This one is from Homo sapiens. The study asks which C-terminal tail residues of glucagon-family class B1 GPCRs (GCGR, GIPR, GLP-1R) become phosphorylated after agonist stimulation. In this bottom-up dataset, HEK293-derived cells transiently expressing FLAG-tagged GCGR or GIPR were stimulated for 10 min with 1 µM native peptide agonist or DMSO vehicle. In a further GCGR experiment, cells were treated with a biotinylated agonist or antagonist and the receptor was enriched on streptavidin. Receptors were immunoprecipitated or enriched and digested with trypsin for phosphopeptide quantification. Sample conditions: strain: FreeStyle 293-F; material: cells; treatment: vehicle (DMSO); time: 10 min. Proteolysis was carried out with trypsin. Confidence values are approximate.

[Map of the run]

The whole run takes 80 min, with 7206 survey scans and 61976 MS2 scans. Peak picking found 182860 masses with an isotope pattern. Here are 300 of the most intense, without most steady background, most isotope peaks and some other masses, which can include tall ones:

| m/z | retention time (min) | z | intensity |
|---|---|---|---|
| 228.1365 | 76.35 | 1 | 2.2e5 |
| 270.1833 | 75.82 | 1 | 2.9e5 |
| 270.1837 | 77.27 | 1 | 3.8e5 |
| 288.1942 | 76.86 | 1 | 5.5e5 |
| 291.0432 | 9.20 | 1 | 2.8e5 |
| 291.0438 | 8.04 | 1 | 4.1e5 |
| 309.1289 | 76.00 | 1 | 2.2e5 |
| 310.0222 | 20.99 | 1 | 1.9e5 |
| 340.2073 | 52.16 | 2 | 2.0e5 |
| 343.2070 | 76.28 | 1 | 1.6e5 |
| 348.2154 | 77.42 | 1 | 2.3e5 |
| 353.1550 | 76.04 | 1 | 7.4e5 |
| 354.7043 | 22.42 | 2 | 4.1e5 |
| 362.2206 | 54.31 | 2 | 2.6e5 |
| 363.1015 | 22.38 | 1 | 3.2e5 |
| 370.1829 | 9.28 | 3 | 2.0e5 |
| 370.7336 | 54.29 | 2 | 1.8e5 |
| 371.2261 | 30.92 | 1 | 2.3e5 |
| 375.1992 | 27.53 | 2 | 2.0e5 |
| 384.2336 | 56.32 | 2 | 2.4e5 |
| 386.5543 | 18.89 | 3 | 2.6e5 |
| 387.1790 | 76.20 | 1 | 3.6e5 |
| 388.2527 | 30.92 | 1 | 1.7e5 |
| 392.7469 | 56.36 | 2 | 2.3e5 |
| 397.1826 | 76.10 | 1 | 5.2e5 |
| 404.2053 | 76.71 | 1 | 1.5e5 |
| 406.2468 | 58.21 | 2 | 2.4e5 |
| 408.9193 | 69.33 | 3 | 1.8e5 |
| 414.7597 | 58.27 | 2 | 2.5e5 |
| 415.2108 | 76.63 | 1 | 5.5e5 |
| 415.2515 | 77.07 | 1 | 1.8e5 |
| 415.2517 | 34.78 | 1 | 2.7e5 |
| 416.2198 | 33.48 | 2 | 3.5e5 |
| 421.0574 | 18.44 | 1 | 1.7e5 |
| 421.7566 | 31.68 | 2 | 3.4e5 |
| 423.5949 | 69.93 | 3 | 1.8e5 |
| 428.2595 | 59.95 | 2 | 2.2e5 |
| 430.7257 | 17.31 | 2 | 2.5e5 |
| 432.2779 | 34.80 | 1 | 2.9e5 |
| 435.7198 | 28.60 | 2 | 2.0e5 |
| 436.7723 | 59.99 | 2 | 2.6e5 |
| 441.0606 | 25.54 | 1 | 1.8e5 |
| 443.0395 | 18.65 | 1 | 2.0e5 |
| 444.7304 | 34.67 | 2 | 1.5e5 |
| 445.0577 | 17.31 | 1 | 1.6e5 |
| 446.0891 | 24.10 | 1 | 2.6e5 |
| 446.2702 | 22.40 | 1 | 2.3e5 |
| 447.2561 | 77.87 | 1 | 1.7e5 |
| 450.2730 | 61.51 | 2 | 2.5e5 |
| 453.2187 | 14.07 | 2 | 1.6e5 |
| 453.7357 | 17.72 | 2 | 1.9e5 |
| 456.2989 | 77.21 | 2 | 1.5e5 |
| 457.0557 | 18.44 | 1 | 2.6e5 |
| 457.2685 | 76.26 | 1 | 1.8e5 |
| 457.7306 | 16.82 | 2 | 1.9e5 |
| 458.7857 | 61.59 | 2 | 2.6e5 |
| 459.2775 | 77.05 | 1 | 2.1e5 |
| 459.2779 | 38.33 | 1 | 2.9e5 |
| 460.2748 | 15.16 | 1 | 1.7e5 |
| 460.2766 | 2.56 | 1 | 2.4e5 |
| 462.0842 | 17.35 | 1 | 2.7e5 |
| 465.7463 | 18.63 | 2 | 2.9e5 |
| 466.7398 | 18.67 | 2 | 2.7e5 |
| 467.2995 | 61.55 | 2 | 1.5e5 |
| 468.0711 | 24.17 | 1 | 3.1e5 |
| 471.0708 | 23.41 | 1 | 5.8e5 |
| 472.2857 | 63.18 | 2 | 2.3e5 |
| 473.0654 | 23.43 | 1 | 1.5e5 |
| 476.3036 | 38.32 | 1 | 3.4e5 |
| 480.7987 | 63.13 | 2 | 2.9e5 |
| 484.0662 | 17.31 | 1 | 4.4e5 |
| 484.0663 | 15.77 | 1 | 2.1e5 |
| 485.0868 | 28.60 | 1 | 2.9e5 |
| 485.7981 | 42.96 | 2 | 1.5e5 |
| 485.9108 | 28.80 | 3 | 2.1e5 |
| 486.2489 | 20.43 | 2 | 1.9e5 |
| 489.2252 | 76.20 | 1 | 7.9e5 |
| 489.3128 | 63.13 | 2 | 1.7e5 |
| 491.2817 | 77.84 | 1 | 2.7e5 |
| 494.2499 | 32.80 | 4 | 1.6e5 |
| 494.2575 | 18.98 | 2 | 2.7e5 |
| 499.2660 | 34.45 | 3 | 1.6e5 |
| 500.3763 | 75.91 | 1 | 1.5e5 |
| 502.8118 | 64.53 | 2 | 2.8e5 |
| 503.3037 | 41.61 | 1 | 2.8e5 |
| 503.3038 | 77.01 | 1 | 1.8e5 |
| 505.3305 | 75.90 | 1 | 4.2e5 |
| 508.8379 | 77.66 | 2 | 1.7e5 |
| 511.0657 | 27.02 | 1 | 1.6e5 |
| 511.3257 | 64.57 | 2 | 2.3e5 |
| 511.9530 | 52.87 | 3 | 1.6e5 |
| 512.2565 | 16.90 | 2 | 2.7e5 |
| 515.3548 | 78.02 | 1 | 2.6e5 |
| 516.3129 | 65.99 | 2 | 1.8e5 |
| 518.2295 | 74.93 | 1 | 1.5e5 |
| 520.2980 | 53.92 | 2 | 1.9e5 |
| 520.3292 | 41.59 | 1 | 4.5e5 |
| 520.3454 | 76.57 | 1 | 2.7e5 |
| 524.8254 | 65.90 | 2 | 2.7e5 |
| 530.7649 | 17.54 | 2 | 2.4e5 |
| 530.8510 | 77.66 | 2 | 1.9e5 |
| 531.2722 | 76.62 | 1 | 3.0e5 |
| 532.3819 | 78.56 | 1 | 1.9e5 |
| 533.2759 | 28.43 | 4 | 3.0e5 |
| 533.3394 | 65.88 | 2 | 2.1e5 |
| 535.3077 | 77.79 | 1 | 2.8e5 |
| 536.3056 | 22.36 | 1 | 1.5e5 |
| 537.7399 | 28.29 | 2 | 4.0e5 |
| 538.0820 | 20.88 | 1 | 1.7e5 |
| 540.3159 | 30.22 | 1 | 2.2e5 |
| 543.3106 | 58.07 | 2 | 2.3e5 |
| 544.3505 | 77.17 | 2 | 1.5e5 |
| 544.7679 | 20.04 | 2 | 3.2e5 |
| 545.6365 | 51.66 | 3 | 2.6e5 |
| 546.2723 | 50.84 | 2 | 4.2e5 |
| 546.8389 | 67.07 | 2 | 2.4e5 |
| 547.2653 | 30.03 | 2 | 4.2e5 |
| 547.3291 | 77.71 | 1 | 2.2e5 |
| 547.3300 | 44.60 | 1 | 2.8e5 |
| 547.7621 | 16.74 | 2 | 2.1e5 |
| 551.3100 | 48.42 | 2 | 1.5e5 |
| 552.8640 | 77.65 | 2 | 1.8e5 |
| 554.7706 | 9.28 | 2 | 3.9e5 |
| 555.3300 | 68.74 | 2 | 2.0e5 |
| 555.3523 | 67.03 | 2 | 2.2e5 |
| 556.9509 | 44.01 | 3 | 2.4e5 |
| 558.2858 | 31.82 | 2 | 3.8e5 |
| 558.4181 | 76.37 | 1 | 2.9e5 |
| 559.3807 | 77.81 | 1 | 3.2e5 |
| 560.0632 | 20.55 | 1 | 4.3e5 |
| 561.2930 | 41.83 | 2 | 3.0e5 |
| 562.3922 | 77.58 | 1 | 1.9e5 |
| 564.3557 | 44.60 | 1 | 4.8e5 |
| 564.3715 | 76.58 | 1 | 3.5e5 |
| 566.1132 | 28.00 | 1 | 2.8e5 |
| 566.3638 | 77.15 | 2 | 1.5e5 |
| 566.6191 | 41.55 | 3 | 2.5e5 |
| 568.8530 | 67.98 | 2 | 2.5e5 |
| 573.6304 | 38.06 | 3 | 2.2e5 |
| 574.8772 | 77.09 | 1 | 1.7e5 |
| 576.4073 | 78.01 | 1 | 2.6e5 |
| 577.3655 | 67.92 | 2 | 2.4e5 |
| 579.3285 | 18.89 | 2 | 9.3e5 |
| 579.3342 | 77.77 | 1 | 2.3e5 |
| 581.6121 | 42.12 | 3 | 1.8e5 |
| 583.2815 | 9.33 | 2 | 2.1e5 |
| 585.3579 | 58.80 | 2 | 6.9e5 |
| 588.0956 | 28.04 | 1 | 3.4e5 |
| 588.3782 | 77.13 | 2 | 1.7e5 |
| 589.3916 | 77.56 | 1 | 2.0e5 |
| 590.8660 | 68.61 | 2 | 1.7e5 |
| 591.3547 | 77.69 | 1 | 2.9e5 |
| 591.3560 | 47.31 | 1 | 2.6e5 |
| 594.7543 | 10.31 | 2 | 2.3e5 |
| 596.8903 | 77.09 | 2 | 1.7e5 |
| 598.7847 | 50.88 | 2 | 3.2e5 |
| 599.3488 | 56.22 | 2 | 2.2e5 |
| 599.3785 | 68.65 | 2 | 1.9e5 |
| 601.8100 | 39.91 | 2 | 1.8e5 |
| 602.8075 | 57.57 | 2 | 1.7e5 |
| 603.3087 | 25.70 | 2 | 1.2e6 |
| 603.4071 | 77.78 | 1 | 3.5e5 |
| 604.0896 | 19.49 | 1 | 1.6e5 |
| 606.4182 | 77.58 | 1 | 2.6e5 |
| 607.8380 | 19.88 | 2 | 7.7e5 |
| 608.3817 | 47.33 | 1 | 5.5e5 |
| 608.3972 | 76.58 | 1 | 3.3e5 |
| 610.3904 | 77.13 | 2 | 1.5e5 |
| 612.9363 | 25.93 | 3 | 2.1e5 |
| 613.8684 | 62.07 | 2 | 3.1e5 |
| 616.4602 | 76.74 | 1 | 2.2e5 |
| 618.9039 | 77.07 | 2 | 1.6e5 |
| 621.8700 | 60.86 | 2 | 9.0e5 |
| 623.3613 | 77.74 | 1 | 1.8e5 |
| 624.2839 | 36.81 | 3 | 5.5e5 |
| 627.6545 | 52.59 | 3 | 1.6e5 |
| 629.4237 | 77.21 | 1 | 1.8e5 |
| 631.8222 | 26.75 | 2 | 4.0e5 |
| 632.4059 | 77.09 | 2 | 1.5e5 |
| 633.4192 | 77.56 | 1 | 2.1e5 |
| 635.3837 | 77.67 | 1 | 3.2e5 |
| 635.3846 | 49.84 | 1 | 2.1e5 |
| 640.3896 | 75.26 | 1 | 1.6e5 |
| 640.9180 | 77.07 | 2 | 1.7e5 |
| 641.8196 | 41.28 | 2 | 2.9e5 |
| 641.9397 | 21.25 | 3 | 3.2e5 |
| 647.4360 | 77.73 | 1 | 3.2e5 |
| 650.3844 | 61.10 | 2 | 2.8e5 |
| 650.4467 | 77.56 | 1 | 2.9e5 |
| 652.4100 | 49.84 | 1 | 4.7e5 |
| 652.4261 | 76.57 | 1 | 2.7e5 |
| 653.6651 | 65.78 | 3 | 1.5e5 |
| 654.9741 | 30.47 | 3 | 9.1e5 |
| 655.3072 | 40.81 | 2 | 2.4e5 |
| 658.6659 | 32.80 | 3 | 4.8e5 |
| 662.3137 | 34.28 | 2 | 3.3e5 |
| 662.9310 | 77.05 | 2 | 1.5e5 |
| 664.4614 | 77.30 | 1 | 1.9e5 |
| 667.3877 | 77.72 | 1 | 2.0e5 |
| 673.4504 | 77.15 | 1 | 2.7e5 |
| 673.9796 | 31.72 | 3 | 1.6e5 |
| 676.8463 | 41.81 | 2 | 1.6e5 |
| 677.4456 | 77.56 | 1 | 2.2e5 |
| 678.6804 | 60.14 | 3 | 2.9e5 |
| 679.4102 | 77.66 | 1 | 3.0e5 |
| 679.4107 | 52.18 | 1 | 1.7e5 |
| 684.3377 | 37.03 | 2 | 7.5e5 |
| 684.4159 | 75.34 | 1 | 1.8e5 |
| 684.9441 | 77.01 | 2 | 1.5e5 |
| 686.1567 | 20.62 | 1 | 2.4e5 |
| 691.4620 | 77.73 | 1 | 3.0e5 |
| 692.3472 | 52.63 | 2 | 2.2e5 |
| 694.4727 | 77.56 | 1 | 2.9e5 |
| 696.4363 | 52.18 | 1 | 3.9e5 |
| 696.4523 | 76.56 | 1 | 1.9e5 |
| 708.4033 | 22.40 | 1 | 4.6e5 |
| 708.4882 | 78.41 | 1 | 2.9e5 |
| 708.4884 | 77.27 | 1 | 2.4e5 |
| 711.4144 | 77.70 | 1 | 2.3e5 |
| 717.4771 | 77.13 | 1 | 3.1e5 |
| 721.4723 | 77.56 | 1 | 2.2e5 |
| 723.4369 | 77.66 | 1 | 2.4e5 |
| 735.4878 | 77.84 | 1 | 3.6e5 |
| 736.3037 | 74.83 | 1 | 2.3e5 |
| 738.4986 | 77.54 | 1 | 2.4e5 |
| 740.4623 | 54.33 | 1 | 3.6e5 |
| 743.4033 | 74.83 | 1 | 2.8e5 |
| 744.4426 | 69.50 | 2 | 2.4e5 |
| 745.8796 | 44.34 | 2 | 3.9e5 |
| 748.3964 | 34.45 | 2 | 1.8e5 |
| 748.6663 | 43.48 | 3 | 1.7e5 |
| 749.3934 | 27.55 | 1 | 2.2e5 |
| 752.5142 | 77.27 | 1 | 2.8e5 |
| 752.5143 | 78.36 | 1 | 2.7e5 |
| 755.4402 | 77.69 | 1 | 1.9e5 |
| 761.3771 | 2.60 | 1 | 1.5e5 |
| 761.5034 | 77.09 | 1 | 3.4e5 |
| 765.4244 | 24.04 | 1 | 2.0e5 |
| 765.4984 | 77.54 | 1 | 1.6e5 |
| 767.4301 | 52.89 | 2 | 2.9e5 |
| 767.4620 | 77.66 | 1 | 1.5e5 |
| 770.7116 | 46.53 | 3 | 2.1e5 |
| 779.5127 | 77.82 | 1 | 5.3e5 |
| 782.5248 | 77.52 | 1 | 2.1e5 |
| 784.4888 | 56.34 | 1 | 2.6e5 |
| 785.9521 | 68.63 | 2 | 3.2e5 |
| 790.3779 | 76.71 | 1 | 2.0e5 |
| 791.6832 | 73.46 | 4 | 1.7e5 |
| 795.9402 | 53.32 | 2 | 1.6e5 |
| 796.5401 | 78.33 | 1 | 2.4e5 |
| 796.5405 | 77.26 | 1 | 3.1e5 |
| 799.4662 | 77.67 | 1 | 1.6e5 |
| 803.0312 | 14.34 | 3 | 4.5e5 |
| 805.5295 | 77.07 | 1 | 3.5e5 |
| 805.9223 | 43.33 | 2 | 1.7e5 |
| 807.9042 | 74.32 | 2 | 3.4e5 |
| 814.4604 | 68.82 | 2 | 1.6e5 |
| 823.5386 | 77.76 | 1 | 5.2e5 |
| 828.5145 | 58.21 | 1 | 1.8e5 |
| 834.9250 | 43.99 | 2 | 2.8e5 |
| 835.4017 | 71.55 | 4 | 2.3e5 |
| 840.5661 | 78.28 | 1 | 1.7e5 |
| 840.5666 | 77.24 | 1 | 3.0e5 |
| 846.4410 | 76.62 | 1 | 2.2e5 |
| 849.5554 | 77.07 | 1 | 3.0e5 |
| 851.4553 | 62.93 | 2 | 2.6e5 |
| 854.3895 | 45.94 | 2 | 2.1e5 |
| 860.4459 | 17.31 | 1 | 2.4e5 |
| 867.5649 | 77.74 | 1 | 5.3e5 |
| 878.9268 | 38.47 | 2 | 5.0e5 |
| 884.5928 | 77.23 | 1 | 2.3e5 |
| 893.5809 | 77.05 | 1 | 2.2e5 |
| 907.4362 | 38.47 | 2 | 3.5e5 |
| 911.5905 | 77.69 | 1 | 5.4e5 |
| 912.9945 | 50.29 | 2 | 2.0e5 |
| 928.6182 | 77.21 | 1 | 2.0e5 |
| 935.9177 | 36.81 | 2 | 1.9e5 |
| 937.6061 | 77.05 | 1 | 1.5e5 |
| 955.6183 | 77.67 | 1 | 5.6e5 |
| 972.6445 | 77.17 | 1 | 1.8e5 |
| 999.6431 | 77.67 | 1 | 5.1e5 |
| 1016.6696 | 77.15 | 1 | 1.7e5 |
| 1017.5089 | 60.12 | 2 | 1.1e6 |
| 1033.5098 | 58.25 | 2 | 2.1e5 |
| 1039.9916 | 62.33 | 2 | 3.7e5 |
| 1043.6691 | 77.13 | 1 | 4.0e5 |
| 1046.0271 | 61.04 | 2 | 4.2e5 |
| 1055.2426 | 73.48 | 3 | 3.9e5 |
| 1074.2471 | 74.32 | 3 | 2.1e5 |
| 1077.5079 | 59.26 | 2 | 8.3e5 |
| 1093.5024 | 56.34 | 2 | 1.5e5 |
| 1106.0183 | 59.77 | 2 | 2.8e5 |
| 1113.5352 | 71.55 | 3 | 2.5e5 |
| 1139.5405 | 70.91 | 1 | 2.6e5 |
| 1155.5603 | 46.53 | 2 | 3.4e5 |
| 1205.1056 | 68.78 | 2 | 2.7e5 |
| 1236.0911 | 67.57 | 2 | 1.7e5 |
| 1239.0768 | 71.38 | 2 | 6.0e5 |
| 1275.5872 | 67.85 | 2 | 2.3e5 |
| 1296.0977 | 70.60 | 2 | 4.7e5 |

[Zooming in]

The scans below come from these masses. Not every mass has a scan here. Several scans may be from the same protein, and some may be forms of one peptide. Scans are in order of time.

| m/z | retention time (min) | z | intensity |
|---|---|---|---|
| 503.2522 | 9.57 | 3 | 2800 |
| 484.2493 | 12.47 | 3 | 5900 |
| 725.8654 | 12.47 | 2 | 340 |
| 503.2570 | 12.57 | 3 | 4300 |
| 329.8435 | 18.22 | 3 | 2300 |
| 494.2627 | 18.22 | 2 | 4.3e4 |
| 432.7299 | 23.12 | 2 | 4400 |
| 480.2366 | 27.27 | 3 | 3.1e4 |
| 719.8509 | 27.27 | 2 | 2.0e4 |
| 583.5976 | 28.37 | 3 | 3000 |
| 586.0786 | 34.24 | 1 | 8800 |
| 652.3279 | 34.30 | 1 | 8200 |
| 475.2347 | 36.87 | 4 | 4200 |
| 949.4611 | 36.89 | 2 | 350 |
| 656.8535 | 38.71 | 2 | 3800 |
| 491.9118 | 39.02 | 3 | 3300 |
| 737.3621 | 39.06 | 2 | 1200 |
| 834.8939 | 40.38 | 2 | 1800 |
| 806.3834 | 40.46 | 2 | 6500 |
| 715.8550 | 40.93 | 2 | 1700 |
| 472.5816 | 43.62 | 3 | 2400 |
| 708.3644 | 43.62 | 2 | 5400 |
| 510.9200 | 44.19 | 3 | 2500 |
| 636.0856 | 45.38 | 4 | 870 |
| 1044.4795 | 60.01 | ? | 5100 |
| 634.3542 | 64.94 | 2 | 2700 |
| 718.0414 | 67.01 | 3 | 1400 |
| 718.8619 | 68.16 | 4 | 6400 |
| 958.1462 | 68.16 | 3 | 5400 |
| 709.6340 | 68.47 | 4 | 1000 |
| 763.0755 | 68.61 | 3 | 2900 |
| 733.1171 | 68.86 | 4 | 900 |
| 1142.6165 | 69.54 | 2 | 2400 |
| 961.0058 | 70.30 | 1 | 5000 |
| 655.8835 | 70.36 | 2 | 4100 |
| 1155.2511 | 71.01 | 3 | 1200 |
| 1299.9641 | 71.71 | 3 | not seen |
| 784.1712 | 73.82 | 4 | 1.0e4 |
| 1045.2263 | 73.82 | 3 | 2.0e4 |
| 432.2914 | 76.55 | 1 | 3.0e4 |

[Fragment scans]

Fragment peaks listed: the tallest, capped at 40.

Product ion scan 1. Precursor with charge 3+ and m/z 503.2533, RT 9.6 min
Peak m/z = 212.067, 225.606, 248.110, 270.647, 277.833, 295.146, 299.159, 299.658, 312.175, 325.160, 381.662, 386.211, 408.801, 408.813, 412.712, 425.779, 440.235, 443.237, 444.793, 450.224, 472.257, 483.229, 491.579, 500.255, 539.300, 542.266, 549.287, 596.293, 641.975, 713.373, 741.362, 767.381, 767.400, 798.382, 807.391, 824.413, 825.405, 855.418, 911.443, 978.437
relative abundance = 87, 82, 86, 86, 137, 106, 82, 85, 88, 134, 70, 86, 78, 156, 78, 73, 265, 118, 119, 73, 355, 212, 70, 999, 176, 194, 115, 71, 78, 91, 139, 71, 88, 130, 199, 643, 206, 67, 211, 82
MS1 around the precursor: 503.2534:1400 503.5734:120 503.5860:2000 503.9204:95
Fragment annotation: 295.146 y2-NH3 | 299.159 b6^2+ | 312.175 y2 | 386.211 b4 | 412.712 y8^2+ | 440.235 y3 | 443.237 internal SR(+28.03)GN | 483.229 b5-NH3 | 500.255 b5 | 539.300 y4 | 741.362 b8 | 767.400 y7 | 798.382 b9 | 807.391 y8-NH3 | 824.413 y8 | 855.418 b10 | 911.443 y9
Proposed sequence: GSR(+28.03)GNPSGGGNVQHR, 85%; alternatively none of these, 15%

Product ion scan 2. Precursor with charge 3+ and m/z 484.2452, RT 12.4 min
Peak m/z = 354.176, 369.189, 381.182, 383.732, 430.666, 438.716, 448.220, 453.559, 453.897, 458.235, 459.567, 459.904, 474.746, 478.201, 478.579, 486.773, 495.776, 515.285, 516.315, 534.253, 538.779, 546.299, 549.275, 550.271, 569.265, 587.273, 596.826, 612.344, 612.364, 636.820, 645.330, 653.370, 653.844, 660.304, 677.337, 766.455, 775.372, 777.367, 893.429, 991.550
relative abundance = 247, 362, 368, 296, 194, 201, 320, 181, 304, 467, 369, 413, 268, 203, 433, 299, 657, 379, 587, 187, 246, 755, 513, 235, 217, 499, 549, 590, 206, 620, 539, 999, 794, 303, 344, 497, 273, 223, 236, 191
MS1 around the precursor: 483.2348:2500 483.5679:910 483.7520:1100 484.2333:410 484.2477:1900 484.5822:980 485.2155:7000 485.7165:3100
Fragment annotation: 383.732 y7^2+ | 478.579 p-NH3^3+ | 486.773 y9-H2O^2+ | 495.776 y9^2+ | 516.315 y5 | 546.299 y10^2+ | 596.826 y11^2+ | 645.330 y12-NH3^2+ | 653.370 y6 | 653.844 y12^2+ | 766.455 y7
Proposed sequence: GSNTTSHLHQAVAK, 90%

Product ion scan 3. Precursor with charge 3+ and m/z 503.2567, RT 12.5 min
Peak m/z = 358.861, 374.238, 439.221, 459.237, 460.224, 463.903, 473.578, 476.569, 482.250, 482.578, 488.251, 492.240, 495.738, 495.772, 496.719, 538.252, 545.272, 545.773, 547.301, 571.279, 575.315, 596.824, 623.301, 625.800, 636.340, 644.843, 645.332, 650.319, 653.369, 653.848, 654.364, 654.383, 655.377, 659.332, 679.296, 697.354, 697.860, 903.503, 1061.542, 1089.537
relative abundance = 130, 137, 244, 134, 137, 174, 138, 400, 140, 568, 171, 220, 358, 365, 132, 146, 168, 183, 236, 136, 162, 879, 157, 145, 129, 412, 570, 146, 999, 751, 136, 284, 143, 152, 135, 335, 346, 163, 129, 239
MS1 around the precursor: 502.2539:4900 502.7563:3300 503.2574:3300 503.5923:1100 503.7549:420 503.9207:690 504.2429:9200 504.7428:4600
Fragment annotation: 495.772 y9^2+ | 496.719 b9^2+ | 596.824 y11^2+ | 636.340 y6-NH3 | 644.843 y12-H2O^2+ | 645.332 y12-NH3^2+ | 653.369 y6 | 653.848 y12^2+ | 697.354 y13^2+ | 697.860 y13^2+ isotope | 903.503 y8
Proposed sequence: (+57.02)-GSNTTSHLHQAVAK, 30%; alternatively none of these, 70%

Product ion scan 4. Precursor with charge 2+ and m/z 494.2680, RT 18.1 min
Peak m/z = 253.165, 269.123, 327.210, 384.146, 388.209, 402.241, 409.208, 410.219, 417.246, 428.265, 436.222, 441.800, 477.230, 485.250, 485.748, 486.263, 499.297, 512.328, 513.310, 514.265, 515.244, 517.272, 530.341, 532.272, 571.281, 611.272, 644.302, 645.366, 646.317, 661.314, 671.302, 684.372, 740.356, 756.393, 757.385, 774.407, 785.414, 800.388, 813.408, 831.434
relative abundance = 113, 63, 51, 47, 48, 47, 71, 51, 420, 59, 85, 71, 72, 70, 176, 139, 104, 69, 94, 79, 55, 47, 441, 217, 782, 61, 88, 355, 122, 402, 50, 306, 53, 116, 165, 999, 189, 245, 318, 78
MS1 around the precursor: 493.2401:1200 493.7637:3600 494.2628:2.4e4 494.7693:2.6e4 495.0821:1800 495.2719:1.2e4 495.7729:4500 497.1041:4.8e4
Fragment annotation: 327.210 b3 | 417.246 y3 | 485.250 p-H2O^2+ | 485.748 p-NH3^2+ | 514.265 y4-H2O | 515.244 y4-NH3 | 532.272 y4 | 571.281 b5 | 661.314 y5 | 684.372 b6 | 756.393 y6-H2O | 757.385 y6-NH3 | 774.407 y6 | 785.414 a7 | 813.408 b7 | 831.434 y7
Proposed sequence: RGLEDLER, 90%

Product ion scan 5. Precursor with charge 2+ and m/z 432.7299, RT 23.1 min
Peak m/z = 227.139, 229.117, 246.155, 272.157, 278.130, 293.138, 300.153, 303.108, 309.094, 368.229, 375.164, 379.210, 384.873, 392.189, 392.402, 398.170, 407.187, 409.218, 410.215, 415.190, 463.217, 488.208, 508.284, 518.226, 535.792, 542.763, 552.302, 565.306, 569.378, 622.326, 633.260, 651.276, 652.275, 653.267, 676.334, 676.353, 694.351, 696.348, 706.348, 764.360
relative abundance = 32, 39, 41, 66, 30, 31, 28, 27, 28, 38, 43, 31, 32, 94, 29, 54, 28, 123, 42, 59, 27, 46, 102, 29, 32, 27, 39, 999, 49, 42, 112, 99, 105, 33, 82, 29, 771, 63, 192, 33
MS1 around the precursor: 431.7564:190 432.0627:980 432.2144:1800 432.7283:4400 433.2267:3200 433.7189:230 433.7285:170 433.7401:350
Fragment annotation: 246.155 y2 | 272.157 a2 | 300.153 b2 | 392.189 y3-NH3 | 409.218 y3 | 508.284 y4 | 565.306 y5 | 676.334 y6-H2O | 694.351 y6
Proposed sequence: (+57.02)-IEGVYAR, 65%; alternatively none of these, 35%

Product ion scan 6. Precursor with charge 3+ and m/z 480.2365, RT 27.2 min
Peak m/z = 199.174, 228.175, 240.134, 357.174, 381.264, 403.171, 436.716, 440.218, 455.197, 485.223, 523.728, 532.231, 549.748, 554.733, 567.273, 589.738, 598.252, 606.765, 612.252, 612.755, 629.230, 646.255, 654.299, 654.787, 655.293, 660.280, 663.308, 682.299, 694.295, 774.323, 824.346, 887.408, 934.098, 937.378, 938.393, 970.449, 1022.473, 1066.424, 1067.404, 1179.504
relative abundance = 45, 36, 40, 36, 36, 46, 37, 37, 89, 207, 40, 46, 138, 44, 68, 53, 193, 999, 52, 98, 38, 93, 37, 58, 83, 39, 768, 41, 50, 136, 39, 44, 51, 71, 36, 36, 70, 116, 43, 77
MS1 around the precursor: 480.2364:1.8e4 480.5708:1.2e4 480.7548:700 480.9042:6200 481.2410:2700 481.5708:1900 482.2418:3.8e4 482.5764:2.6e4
Fragment annotation: 357.174 internal LNE | 403.171 internal MRD | 436.716 b7^2+ | 485.223 y7^2+ | 549.748 y8^2+ | 567.273 y4 | 598.252 y9-NH3^2+ | 606.765 y9^2+ | 654.299 y10-H2O^2+ | 654.787 y10-NH3^2+ | 655.293 y10-NH3^2+ isotope | 663.308 y10^2+ | 682.299 y5
Proposed sequence: ILNEMRDQYEK, 99%

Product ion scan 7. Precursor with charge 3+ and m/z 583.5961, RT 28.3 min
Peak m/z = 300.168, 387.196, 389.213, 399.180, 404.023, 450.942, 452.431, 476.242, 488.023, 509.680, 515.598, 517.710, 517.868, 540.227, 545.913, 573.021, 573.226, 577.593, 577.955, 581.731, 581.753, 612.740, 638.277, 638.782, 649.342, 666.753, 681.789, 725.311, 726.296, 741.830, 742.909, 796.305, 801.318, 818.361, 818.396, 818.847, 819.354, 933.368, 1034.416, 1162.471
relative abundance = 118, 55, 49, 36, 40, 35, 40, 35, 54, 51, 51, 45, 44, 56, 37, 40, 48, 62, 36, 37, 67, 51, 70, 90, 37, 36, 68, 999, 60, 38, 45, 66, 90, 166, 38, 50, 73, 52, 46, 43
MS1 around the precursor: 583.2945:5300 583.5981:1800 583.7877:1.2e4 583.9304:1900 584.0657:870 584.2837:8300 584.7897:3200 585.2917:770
Fragment annotation: 300.168 b2 | 387.196 b3 | 389.213 y3 | 476.242 y4 | 517.710 y8^2+ | 573.226 y9-NH3^2+ | 577.593 p-H2O^3+ | 581.731 y9^2+ | 638.277 y10^2+ | 638.782 y10^2+ isotope | 681.789 y11^2+ | 725.311 y12^2+ | 796.305 y6 | 818.361 y13^2+ | 933.368 y7 | 1034.416 y8 | 1162.471 y9
Proposed sequence: LWSSLQTHC(+57.02)C(+57.02)SQNK, 99%

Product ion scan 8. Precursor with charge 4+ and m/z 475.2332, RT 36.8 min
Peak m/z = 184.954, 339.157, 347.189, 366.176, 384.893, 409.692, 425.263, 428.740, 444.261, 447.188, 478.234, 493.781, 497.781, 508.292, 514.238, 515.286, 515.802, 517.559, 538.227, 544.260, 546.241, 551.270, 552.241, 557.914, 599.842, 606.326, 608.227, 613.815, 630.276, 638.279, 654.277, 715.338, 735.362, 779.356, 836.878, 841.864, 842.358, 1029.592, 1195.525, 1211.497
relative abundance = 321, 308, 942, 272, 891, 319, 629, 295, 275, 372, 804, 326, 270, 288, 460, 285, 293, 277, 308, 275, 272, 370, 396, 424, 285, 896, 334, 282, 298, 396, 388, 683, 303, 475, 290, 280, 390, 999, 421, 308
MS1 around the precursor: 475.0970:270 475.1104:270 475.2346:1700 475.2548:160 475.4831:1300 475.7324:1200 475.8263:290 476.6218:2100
Fragment annotation: 347.189 y3 | 478.234 y4 | 552.241 internal YEKM | 557.914 y13^3+ | 606.326 y5 | 638.279 b10-NH3^2+ | 735.362 y6 | 779.356 y12^2+
Proposed sequence: ILNEMRDQYEKMAEK, 90%

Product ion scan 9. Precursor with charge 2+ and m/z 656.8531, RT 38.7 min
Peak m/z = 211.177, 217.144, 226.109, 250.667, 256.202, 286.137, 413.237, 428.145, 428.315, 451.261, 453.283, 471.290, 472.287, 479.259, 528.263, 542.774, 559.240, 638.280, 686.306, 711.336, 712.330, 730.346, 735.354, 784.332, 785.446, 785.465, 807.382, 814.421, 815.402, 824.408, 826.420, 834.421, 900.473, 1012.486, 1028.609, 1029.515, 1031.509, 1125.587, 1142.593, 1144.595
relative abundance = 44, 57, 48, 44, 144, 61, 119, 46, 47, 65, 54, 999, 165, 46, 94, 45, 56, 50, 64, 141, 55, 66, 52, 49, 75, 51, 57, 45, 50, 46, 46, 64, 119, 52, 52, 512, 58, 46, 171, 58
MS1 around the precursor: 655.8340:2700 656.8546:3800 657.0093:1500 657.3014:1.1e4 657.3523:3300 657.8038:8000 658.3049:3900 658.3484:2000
Fragment annotation: 256.202 a2 | 413.237 b3 | 471.290 y4 | 528.263 b4 | 785.446 y7 | 824.408 b7-H2O | 900.473 y8 | 1012.486 y9-NH3 | 1029.515 y9 | 1142.593 y10
Proposed sequence: (+57.02)-ILEDNSIPQVK, 85%; alternatively none of these, 15%

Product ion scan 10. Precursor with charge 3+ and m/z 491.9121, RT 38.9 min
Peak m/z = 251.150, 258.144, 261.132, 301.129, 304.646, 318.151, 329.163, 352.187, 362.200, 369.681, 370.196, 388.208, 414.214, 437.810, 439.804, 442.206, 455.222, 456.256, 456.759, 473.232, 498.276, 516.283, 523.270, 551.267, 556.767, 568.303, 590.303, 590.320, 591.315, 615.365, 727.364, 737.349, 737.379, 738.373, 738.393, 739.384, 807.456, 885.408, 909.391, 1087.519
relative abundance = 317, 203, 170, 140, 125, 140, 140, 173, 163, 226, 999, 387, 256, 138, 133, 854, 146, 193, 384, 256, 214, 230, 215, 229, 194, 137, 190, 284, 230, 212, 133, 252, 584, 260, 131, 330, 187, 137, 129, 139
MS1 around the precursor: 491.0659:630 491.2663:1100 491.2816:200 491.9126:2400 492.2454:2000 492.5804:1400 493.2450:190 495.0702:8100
Fragment annotation: 251.150 b2 | 258.144 y2-NH3 | 362.200 y3 | 370.196 b3-H2O | 388.208 b3 | 414.214 internal LHY | 473.232 y4-H2O | 551.267 b4 | 556.767 b8^2+ | 737.349 b5 | 737.379 y6
Proposed sequence: HLHYWFVESQK, 99%

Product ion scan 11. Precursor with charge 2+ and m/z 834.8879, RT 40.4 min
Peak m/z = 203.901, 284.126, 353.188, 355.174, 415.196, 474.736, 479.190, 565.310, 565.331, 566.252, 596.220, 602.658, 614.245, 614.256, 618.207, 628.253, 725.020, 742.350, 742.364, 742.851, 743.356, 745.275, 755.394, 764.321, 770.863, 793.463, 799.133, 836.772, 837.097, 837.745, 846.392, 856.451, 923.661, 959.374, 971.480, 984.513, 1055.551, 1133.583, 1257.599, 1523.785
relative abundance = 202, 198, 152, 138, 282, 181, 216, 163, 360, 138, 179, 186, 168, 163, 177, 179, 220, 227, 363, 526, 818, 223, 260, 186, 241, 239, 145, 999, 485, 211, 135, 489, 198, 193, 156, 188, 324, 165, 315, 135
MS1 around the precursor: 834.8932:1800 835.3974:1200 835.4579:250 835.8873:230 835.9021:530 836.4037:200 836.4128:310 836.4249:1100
Fragment annotation: 565.331 y5 | 596.220 b6-H2O | 614.245 b6 | 628.253 internal PESDAQ | 742.350 y13^2+ | 770.863 y14^2+ | 856.451 y7 | 959.374 b9-NH3 | 984.513 y8 | 1055.551 y9 | 1257.599 y11
Proposed sequence: (+57.02)-AGPESDAQYQFTGIK, 40%; alternatively none of these, 60%

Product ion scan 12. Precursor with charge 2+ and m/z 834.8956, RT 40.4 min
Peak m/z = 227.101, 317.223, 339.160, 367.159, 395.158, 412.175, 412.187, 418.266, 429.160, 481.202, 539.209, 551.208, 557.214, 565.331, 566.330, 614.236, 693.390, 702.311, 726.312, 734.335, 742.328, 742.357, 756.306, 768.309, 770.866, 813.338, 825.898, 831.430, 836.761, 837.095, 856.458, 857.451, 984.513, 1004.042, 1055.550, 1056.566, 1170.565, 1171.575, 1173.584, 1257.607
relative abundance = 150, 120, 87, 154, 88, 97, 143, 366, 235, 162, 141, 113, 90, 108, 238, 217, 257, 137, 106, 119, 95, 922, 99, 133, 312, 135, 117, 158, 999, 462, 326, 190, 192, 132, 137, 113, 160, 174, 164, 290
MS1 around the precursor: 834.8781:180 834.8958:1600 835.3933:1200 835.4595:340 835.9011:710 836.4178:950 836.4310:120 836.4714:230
Fragment annotation: 227.101 internal PE | 317.223 y3 | 412.187 b4 | 418.266 y4 | 429.160 internal PESD | 481.202 b5-H2O | 565.331 y5 | 614.236 b6 | 693.390 y6 | 742.357 y13^2+ | 770.866 y14^2+ | 813.338 b8 | 825.898 p-H2O^2+ | 856.458 y7 | 984.513 y8 | 1055.550 y9 | 1170.565 y10 | 1171.575 y10 isotope | 1257.607 y11
Proposed sequence: (+57.02)-AGPESDAQYQFTGIK, 85%; alternatively none of these, 15%

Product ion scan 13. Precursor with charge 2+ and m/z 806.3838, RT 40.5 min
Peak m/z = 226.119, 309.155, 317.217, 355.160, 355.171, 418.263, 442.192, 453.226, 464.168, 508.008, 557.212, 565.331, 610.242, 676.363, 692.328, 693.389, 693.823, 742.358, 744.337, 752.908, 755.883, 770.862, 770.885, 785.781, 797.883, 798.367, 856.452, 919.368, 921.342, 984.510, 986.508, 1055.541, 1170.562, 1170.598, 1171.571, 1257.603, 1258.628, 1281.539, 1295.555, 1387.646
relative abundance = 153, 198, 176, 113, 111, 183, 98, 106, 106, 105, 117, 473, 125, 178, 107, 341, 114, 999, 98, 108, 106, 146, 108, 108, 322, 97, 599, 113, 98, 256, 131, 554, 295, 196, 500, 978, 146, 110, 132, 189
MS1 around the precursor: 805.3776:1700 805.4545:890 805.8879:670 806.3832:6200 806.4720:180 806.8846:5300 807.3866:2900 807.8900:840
Compared with scan 12, this peptide measures about 57.02 Da lighter. Recurring here: that scan's y6, y7, y8, y9, y10, y11, y13^2+ and y14^2+. Shifted by that mass: scan 12's b4 to 355.160, b6 to 557.212.
Fragment annotation: 226.119 b3 | 317.217 y3 | 355.160 b4 | 418.263 y4 | 442.192 b5 | 557.212 b6 | 565.331 y5 | 610.242 b7-H2O | 676.363 y6-NH3 | 693.389 y6 | 693.823 y12^2+ | 742.358 y13^2+ | 770.862 y14^2+ | 797.883 p-NH3^2+ | 856.452 y7 | 919.368 b9 | 984.510 y8 | 1055.541 y9 | 1170.562 y10 | 1257.603 y11 | 1295.555 b12
Proposed sequence: AGPESDAQYQFTGIK, 99%

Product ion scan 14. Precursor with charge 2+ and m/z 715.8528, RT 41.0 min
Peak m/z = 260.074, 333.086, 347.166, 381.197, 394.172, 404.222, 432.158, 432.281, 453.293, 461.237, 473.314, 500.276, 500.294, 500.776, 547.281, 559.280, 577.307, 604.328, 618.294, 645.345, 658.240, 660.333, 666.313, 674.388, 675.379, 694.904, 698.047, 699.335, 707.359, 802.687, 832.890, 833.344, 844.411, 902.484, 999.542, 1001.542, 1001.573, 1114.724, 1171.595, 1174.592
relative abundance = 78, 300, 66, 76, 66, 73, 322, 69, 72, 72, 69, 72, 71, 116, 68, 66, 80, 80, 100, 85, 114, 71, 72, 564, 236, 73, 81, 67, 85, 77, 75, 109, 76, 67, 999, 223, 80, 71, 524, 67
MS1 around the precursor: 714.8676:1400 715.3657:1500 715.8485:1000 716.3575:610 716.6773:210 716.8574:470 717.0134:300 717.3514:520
Fragment annotation: 333.086 internal C(+57.02)GD | 432.158 b4 | 500.276 y9^2+ | 577.307 y11-H2O^2+ | 658.240 b6 | 666.313 y12^2+ | 674.388 y6 | 902.484 y8 | 999.542 y9 | 1171.595 y11
Proposed sequence: VC(+57.02)GDPEVTVDALR, 99%

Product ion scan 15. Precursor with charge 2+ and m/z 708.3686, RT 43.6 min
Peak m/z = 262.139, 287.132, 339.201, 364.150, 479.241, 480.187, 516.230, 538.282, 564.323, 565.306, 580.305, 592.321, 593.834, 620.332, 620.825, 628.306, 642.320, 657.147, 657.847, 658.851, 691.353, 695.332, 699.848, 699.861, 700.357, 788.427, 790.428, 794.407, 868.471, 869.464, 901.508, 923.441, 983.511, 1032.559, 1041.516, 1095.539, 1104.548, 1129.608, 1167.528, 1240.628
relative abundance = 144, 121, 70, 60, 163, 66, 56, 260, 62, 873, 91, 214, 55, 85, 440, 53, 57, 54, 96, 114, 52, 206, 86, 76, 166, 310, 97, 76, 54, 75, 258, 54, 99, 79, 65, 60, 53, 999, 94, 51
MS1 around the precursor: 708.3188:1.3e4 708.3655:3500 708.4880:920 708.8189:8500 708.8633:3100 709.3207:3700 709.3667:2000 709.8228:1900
Fragment annotation: 262.139 y2 | 287.132 b3 | 479.241 internal PMIH | 538.282 y4 | 565.306 y9^2+ | 592.321 internal PMIHI | 620.332 y10-H2O^2+ | 620.825 y10-NH3^2+ | 628.306 b6 | 657.847 y11^2+ | 699.861 p-NH3^2+ | 788.427 y6 | 901.508 y7 | 1032.559 y8 | 1041.516 b9 | 1129.608 y9 | 1240.628 y10-NH3
Proposed sequence: TGQPMIHIYLDK, 99%

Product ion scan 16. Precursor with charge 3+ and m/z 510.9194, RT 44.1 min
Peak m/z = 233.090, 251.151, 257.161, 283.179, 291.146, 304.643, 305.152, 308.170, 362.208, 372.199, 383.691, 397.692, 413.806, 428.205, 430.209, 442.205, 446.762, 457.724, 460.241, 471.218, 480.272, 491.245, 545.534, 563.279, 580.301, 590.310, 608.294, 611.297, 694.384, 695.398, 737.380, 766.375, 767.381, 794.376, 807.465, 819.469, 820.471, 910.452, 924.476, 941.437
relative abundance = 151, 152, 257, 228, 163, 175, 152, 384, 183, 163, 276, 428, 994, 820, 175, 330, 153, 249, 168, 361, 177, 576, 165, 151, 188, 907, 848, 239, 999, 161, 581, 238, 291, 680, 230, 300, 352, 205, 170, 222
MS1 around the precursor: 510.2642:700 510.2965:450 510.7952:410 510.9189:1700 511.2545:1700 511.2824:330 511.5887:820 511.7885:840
Fragment annotation: 257.161 y2-H2O | 308.170 b2 | 362.208 y3 | 397.692 b5^2+ | 471.218 b6^2+ | 491.245 y4 | 580.301 a4 | 590.310 y5 | 608.294 b4 | 737.380 y6 | 766.375 a5 | 794.376 b5 | 941.437 b6
Proposed sequence: (+57.02)-HLHYWFVESQK, 30%; alternatively H(+57.02)LHYWFVESQK, 25%; alternatively HLH(+57.02)YWFVESQK, 10%; alternatively none of these, 35%
The peaks do not settle the modification site.

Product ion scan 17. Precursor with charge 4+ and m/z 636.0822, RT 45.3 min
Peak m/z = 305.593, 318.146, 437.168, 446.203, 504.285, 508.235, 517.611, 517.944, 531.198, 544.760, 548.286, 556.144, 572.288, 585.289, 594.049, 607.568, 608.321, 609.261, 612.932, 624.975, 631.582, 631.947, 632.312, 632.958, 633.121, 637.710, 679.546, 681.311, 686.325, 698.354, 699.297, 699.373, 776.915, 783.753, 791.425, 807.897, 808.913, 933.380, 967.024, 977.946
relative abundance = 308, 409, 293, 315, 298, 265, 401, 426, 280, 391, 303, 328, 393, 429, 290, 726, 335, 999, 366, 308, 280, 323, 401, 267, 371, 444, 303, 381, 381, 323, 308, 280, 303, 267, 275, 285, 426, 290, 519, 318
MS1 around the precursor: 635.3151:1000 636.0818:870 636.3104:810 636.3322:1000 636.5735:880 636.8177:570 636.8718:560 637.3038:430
Fragment annotation: 318.146 b2 | 446.203 b3 | 517.611 y13^3+ | 517.944 y13^3+ isotope | 609.261 b4 | 631.582 p-H2O^4+ | 698.354 y6 | 699.373 y18^3+ | 967.024 y17^2+
Proposed sequence: (+57.02)-PYQYPALTPEQKKELSDIAHR, 35%; alternatively none of these, 65%

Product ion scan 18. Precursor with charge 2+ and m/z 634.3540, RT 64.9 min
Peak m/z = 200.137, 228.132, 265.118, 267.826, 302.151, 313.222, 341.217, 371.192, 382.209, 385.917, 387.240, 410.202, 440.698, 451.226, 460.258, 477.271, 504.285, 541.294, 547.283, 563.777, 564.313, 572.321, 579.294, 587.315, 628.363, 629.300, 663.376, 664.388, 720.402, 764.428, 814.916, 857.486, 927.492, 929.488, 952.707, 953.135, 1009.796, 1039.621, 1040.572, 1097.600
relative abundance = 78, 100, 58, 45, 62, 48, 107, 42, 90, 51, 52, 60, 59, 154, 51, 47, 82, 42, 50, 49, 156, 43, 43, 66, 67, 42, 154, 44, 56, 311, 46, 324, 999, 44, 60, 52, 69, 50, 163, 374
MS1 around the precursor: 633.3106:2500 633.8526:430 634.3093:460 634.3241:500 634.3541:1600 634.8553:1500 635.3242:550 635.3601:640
Fragment annotation: 200.137 a2 | 228.132 b2 | 265.118 internal YT | 313.222 a3 | 341.217 b3 | 451.226 y3 | 477.271 internal IYTV | 504.285 b4 | 547.283 y4-NH3 | 564.313 y4 | 587.315 b5-H2O | 663.376 y5 | 764.428 y6 | 927.492 y7 | 1040.572 y8 | 1097.600 y9
Proposed sequence: (+57.02)-LGIYTVLFER, 85%; alternatively none of these, 15%

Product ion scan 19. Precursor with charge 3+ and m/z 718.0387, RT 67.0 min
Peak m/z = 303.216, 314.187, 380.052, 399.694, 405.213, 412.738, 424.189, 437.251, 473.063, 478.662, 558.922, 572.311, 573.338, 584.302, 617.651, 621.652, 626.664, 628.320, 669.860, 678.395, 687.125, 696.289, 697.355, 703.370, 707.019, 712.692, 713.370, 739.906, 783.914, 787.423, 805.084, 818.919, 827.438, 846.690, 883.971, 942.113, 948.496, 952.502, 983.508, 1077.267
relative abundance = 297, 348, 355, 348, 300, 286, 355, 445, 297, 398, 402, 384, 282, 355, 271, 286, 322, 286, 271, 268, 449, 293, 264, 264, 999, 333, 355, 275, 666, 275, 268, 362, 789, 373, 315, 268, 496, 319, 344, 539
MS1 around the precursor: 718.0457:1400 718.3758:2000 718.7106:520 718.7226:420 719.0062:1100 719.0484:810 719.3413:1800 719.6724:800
Fragment annotation: 303.216 y2 | 412.738 y7^2+ | 573.338 y5-NH3 | 669.860 y11^2+ | 783.914 y13^2+ | 818.919 y14-NH3^2+ | 827.438 y14^2+ | 883.971 y15^2+ | 952.502 y8 | 983.508 y17^2+
Proposed sequence: WAQLSEVLSWQFSSVTKR, 90%

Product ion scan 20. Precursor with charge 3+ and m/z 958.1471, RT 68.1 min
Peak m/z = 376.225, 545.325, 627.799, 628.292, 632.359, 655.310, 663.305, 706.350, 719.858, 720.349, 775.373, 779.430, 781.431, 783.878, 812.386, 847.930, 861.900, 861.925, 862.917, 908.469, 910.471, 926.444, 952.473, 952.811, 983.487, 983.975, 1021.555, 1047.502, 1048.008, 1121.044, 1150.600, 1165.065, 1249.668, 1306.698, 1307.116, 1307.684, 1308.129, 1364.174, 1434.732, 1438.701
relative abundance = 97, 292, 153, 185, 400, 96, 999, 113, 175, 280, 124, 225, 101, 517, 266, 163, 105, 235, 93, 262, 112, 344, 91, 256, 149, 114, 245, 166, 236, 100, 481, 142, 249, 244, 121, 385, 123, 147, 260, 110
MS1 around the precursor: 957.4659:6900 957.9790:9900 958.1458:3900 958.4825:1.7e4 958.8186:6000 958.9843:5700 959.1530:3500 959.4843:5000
Fragment annotation: 545.325 y5 | 627.799 b11^2+ | 632.359 y6 | 663.305 b12^2+ | 719.858 b13^2+ | 775.373 b14-NH3^2+ | 779.430 y7 | 783.878 b14^2+ | 812.386 b15^2+ | 861.925 b16^2+ | 908.469 y8 | 926.444 b17^2+ | 952.473 p-NH3^3+ | 952.811 p-NH3^3+ isotope | 1021.555 y9 | 1047.502 b19^2+ | 1048.008 b19^2+ isotope | 1121.044 b20^2+ | 1150.600 y10 | 1249.668 y11 | 1306.698 y12 | 1307.116 b24^2+ | 1434.732 y13 | 1438.701 b13
Proposed sequence: SISHYHETLGEALQGVELEFSGLDIK, 90%

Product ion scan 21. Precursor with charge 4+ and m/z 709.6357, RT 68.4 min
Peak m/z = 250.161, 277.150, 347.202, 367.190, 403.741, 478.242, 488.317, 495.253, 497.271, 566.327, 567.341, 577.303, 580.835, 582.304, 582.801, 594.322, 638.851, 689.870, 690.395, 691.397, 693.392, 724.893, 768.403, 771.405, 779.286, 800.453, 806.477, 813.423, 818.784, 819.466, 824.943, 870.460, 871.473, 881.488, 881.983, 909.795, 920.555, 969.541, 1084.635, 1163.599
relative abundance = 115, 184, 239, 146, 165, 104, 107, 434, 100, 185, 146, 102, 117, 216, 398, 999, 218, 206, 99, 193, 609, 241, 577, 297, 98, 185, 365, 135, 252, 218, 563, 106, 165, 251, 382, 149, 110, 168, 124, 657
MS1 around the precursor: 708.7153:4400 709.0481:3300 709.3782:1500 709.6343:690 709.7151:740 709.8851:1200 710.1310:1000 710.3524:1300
Fragment annotation: -
Proposed sequence: not identified

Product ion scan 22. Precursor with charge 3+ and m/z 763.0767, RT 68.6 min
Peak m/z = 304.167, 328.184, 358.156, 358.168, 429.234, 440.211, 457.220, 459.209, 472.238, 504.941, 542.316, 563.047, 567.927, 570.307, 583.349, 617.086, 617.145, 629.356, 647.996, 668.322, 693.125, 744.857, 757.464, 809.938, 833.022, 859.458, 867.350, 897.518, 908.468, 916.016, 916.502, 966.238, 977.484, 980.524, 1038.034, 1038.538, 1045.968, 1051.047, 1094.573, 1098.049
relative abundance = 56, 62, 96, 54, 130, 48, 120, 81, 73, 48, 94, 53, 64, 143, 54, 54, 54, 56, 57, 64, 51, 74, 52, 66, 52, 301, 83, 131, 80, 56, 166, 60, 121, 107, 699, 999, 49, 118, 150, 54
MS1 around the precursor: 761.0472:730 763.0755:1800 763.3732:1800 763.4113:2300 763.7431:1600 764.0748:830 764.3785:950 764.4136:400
Fragment annotation: 328.184 b3 | 358.156 internal LDE | 429.234 a4 | 457.220 b4 | 459.209 internal DELT | 542.316 a5 | 570.307 b5 | 859.458 y15^2+ | 916.016 y16^2+ | 977.484 y8 | 980.524 y17^2+ | 1038.034 y18^2+ | 1038.538 y18^2+ isotope | 1094.573 y19^2+
Proposed sequence: VLDELTLARADLEMQIESLK, 80%; alternatively none of these, 20%

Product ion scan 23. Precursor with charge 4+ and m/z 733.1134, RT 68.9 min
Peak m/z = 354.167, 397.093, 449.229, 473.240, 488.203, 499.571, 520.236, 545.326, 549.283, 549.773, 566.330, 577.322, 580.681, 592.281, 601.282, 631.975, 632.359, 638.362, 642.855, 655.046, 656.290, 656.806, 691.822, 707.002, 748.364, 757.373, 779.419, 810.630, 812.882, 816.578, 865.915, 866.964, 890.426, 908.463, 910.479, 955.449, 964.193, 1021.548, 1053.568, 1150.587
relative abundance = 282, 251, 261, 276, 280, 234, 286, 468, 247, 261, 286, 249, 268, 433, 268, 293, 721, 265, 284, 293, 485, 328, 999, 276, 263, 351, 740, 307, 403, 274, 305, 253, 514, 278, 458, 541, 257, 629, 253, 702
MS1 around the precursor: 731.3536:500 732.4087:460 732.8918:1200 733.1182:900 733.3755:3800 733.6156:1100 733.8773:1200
Fragment annotation: -
Proposed sequence: unknown

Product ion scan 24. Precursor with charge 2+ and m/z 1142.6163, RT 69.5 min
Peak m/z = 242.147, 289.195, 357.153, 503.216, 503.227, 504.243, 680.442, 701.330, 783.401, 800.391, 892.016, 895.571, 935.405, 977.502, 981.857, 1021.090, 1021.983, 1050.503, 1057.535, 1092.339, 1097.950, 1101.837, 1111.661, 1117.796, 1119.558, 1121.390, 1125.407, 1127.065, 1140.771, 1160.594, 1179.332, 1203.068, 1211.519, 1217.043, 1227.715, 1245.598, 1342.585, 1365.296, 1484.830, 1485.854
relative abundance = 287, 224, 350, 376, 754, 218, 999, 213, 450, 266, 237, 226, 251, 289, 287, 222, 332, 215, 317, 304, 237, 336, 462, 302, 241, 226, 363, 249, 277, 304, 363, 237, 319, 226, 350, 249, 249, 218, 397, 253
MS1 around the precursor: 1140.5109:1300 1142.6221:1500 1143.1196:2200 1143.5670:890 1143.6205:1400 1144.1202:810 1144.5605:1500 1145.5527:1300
Fragment annotation: 357.153 b3-H2O | 503.227 b4 | 680.442 y6 | 701.330 b6 | 800.391 b7 | 1057.535 b10 | 1227.715 y11 | 1484.830 y14
Proposed sequence: (+57.02)-MSVQPTVSLGGFEITPPVVLR, 35%; alternatively none of these, 65%

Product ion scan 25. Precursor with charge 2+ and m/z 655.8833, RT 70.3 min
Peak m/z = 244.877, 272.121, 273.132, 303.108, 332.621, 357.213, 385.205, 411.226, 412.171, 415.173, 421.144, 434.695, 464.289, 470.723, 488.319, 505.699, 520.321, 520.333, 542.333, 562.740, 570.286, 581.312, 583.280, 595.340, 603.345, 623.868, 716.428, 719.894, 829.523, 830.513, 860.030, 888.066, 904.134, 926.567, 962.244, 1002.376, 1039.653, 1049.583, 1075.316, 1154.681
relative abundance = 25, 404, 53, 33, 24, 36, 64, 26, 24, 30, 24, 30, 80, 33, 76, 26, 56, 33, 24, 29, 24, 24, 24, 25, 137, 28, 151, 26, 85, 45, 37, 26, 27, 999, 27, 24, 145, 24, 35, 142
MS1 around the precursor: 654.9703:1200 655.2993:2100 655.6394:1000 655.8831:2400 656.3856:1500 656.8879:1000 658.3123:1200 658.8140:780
Fragment annotation: 357.213 a3 | 385.205 b3 | 411.226 internal PLEA | 595.340 b5 | 603.345 y5 | 716.428 y6 | 926.567 y8 | 1154.681 y10
Proposed sequence: RPMLPLEAQKK, 35%; alternatively RPMPLLEAQKK, 30%; alternatively none of these, 35%
Two adjacent residues could be the other way round.

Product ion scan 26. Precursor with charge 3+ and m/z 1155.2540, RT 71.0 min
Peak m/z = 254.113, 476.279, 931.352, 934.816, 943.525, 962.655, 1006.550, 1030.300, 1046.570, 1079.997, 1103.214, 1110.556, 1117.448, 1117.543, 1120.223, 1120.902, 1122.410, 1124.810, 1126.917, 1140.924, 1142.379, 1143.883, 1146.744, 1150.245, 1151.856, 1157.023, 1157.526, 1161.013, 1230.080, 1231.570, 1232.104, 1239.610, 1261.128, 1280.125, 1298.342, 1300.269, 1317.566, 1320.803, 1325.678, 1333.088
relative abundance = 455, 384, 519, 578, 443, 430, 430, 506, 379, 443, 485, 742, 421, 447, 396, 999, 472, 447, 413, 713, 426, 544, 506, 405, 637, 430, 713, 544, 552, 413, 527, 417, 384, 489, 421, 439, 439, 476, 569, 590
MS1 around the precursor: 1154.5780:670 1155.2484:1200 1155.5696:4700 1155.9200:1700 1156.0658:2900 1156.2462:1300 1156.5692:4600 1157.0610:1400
Fragment annotation: 943.525 y8 | 1117.543 b20^2+ | 1230.080 y22^2+ | 1261.128 b23^2+
Proposed sequence: LLSYQTSLVSDGETWHVM(+15.99)GISSLLPSLEAWK, 60%; alternatively none of these, 40%

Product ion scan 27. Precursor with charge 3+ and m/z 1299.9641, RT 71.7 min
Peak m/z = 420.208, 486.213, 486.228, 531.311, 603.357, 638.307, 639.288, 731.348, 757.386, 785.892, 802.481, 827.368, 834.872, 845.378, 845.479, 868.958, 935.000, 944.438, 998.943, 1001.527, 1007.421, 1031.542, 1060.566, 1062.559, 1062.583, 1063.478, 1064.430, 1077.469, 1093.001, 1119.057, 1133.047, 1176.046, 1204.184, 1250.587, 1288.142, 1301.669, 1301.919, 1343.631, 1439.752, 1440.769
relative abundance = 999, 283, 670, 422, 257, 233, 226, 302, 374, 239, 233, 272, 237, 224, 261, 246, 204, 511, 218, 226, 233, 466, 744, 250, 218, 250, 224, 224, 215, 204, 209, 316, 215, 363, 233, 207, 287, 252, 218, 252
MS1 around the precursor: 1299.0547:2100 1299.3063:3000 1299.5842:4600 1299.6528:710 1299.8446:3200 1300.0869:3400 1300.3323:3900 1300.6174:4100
Fragment annotation: 486.228 b4 | 531.311 y5 | 827.368 b7-H2O | 845.378 b7 | 845.479 y9 | 868.958 y17-H2O^2+ | 944.438 b8 | 1060.566 y11
Proposed sequence: (+57.02)-ATQQPFDVSAFNASYSDSGLFGIYTISQATAAGDVIK, 40%; alternatively none of these, 60%

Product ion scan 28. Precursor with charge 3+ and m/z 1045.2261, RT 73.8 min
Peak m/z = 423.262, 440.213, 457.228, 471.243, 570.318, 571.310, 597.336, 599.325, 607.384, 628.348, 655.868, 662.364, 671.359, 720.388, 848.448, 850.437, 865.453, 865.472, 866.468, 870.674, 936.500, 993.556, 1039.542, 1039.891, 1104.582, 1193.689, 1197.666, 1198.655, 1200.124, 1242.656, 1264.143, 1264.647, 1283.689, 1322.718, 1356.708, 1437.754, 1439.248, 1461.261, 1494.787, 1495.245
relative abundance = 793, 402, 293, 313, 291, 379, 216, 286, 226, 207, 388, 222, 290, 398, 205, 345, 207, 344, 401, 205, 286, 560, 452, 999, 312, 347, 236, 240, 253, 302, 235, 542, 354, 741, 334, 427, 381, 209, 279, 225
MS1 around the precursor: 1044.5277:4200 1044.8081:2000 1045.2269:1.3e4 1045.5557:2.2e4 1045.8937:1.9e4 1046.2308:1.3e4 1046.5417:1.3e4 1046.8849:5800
Fragment annotation: 423.262 y3 | 457.228 b4 | 471.243 internal LDEL | 570.318 b5 | 597.336 y10^2+ | 599.325 b11^2+ | 607.384 y5 | 655.868 b12^2+ | 671.359 b6 | 720.388 b13^2+ | 848.448 y7-NH3 | 865.472 y7 | 993.556 y8 | 1039.542 p-NH3^3+ | 1193.689 y10 | 1197.666 b11 | 1264.143 b22^2+ | 1264.647 b22^2+ isotope | 1322.718 y11 | 1437.754 b25^2+ | 1461.261 y25^2+
Proposed sequence: VLDELTLARADLEMQIESLKEELAYLK, 99%

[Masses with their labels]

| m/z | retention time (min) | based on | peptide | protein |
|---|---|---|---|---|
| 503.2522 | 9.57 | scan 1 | GSR(+28.03)GNPSGGGNVQHR | EWSR1 |
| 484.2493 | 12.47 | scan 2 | GSNTTSHLHQAVAK | UQCRC2 |
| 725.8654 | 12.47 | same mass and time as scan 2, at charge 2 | GSNTTSHLHQAVAK | UQCRC2 |
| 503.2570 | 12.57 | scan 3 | (+57.02)-GSNTTSHLHQAVAK (only a guess) | UQCRC2, if the peptide is right |
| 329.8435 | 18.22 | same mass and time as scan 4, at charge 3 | RGLEDLER | FAM186A |
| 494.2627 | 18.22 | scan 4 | RGLEDLER | FAM186A |
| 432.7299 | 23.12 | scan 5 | (+57.02)-IEGVYAR (uncertain) | RPL35A, if the peptide is right |
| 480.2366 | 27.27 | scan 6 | ILNEMRDQYEK | KRT14 (or a close relative), a contaminant |
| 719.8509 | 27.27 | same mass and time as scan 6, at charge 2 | ILNEMRDQYEK | KRT14 (or a close relative), a contaminant |
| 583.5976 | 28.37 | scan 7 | LWSSLQTHC(+57.02)C(+57.02)SQNK | CTSA |
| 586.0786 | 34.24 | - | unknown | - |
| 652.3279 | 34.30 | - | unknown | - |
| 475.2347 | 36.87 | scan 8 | ILNEMRDQYEKMAEK | KRT14 (or a close relative), a contaminant |
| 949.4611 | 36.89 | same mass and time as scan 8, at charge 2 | ILNEMRDQYEKMAEK | KRT14 (or a close relative), a contaminant |
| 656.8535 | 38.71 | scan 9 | (+57.02)-ILEDNSIPQVK | PDHB |
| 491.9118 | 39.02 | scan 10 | HLHYWFVESQK | CTSA |
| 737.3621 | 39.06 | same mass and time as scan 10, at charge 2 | HLHYWFVESQK | CTSA |
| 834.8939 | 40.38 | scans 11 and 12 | (+57.02)-AGPESDAQYQFTGIK | ATP5MK |
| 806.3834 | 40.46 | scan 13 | AGPESDAQYQFTGIK | ATP5MK |
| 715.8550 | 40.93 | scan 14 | VC(+57.02)GDPEVTVDALR | HECTD3 |
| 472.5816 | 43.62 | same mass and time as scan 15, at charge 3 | TGQPMIHIYLDK | EWSR1 |
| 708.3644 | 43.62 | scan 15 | TGQPMIHIYLDK | EWSR1 |
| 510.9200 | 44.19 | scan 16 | (+57.02)-HLHYWFVESQK (only a guess) | CTSA, if the peptide is right |
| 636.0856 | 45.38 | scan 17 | (+57.02)-PYQYPALTPEQKKELSDIAHR (only a guess) | ALDOA, if the peptide is right |
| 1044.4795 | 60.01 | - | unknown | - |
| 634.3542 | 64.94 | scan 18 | (+57.02)-LGIYTVLFER | SLC25A11 |
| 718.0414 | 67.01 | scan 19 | WAQLSEVLSWQFSSVTKR | STAT1 |
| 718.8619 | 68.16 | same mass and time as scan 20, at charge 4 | SISHYHETLGEALQGVELEFSGLDIK | TM9SF3 |
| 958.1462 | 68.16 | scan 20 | SISHYHETLGEALQGVELEFSGLDIK | TM9SF3 |
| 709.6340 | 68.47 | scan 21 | unknown | - |
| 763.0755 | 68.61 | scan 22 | VLDELTLARADLEMQIESLK (uncertain) | KRT14 (or a close relative), a contaminant, if the peptide is right |
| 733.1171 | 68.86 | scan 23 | unknown | - |
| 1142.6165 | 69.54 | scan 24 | (+57.02)-MSVQPTVSLGGFEITPPVVLR (only a guess) | NPM1, if the peptide is right |
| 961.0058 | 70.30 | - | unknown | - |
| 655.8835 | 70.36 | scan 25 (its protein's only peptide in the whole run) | RPMLPLEAQKK (only a guess) | EXO5, if the peptide is right (rests on one peptide) |
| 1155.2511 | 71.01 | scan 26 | LLSYQTSLVSDGETWHVM(+15.99)GISSLLPSLEAWK (uncertain) | PHGDH, if the peptide is right |
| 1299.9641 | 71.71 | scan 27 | (+57.02)-ATQQPFDVSAFNASYSDSGLFGIYTISQATAAGDVIK (only a guess) | UQCRC2, if the peptide is right |
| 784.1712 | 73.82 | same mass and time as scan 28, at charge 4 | VLDELTLARADLEMQIESLKEELAYLK | KRT14 (or a close relative), a contaminant |
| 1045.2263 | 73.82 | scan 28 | VLDELTLARADLEMQIESLKEELAYLK | KRT14 (or a close relative), a contaminant |
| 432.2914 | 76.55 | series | likely an ethoxylated polymer, one of a series 44.026 Da apart in neutral mass | - |

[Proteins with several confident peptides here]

- Scans 1 and 15: 2 peptides of RNA-binding protein EWS (EWSR1, Q01844). These scans cover residues 393-404 and 504-518 of its 656 residues.
- Scans 6, 8 and 28: 3 peptides of Keratin, type I cytoskeletal 14 (KRT14, P02533), a common contaminant. These scans cover residues 224-250 and 283-297 of its 472 residues. 2 of the peptides could also come from a close relative. Scan 22 may belong here too.
- Scans 7 and 10: 2 peptides of Lysosomal protective protein (CTSA, P10619). These scans cover residues 61-71 and 232-245 of its 480 residues. Scan 16 may belong here too.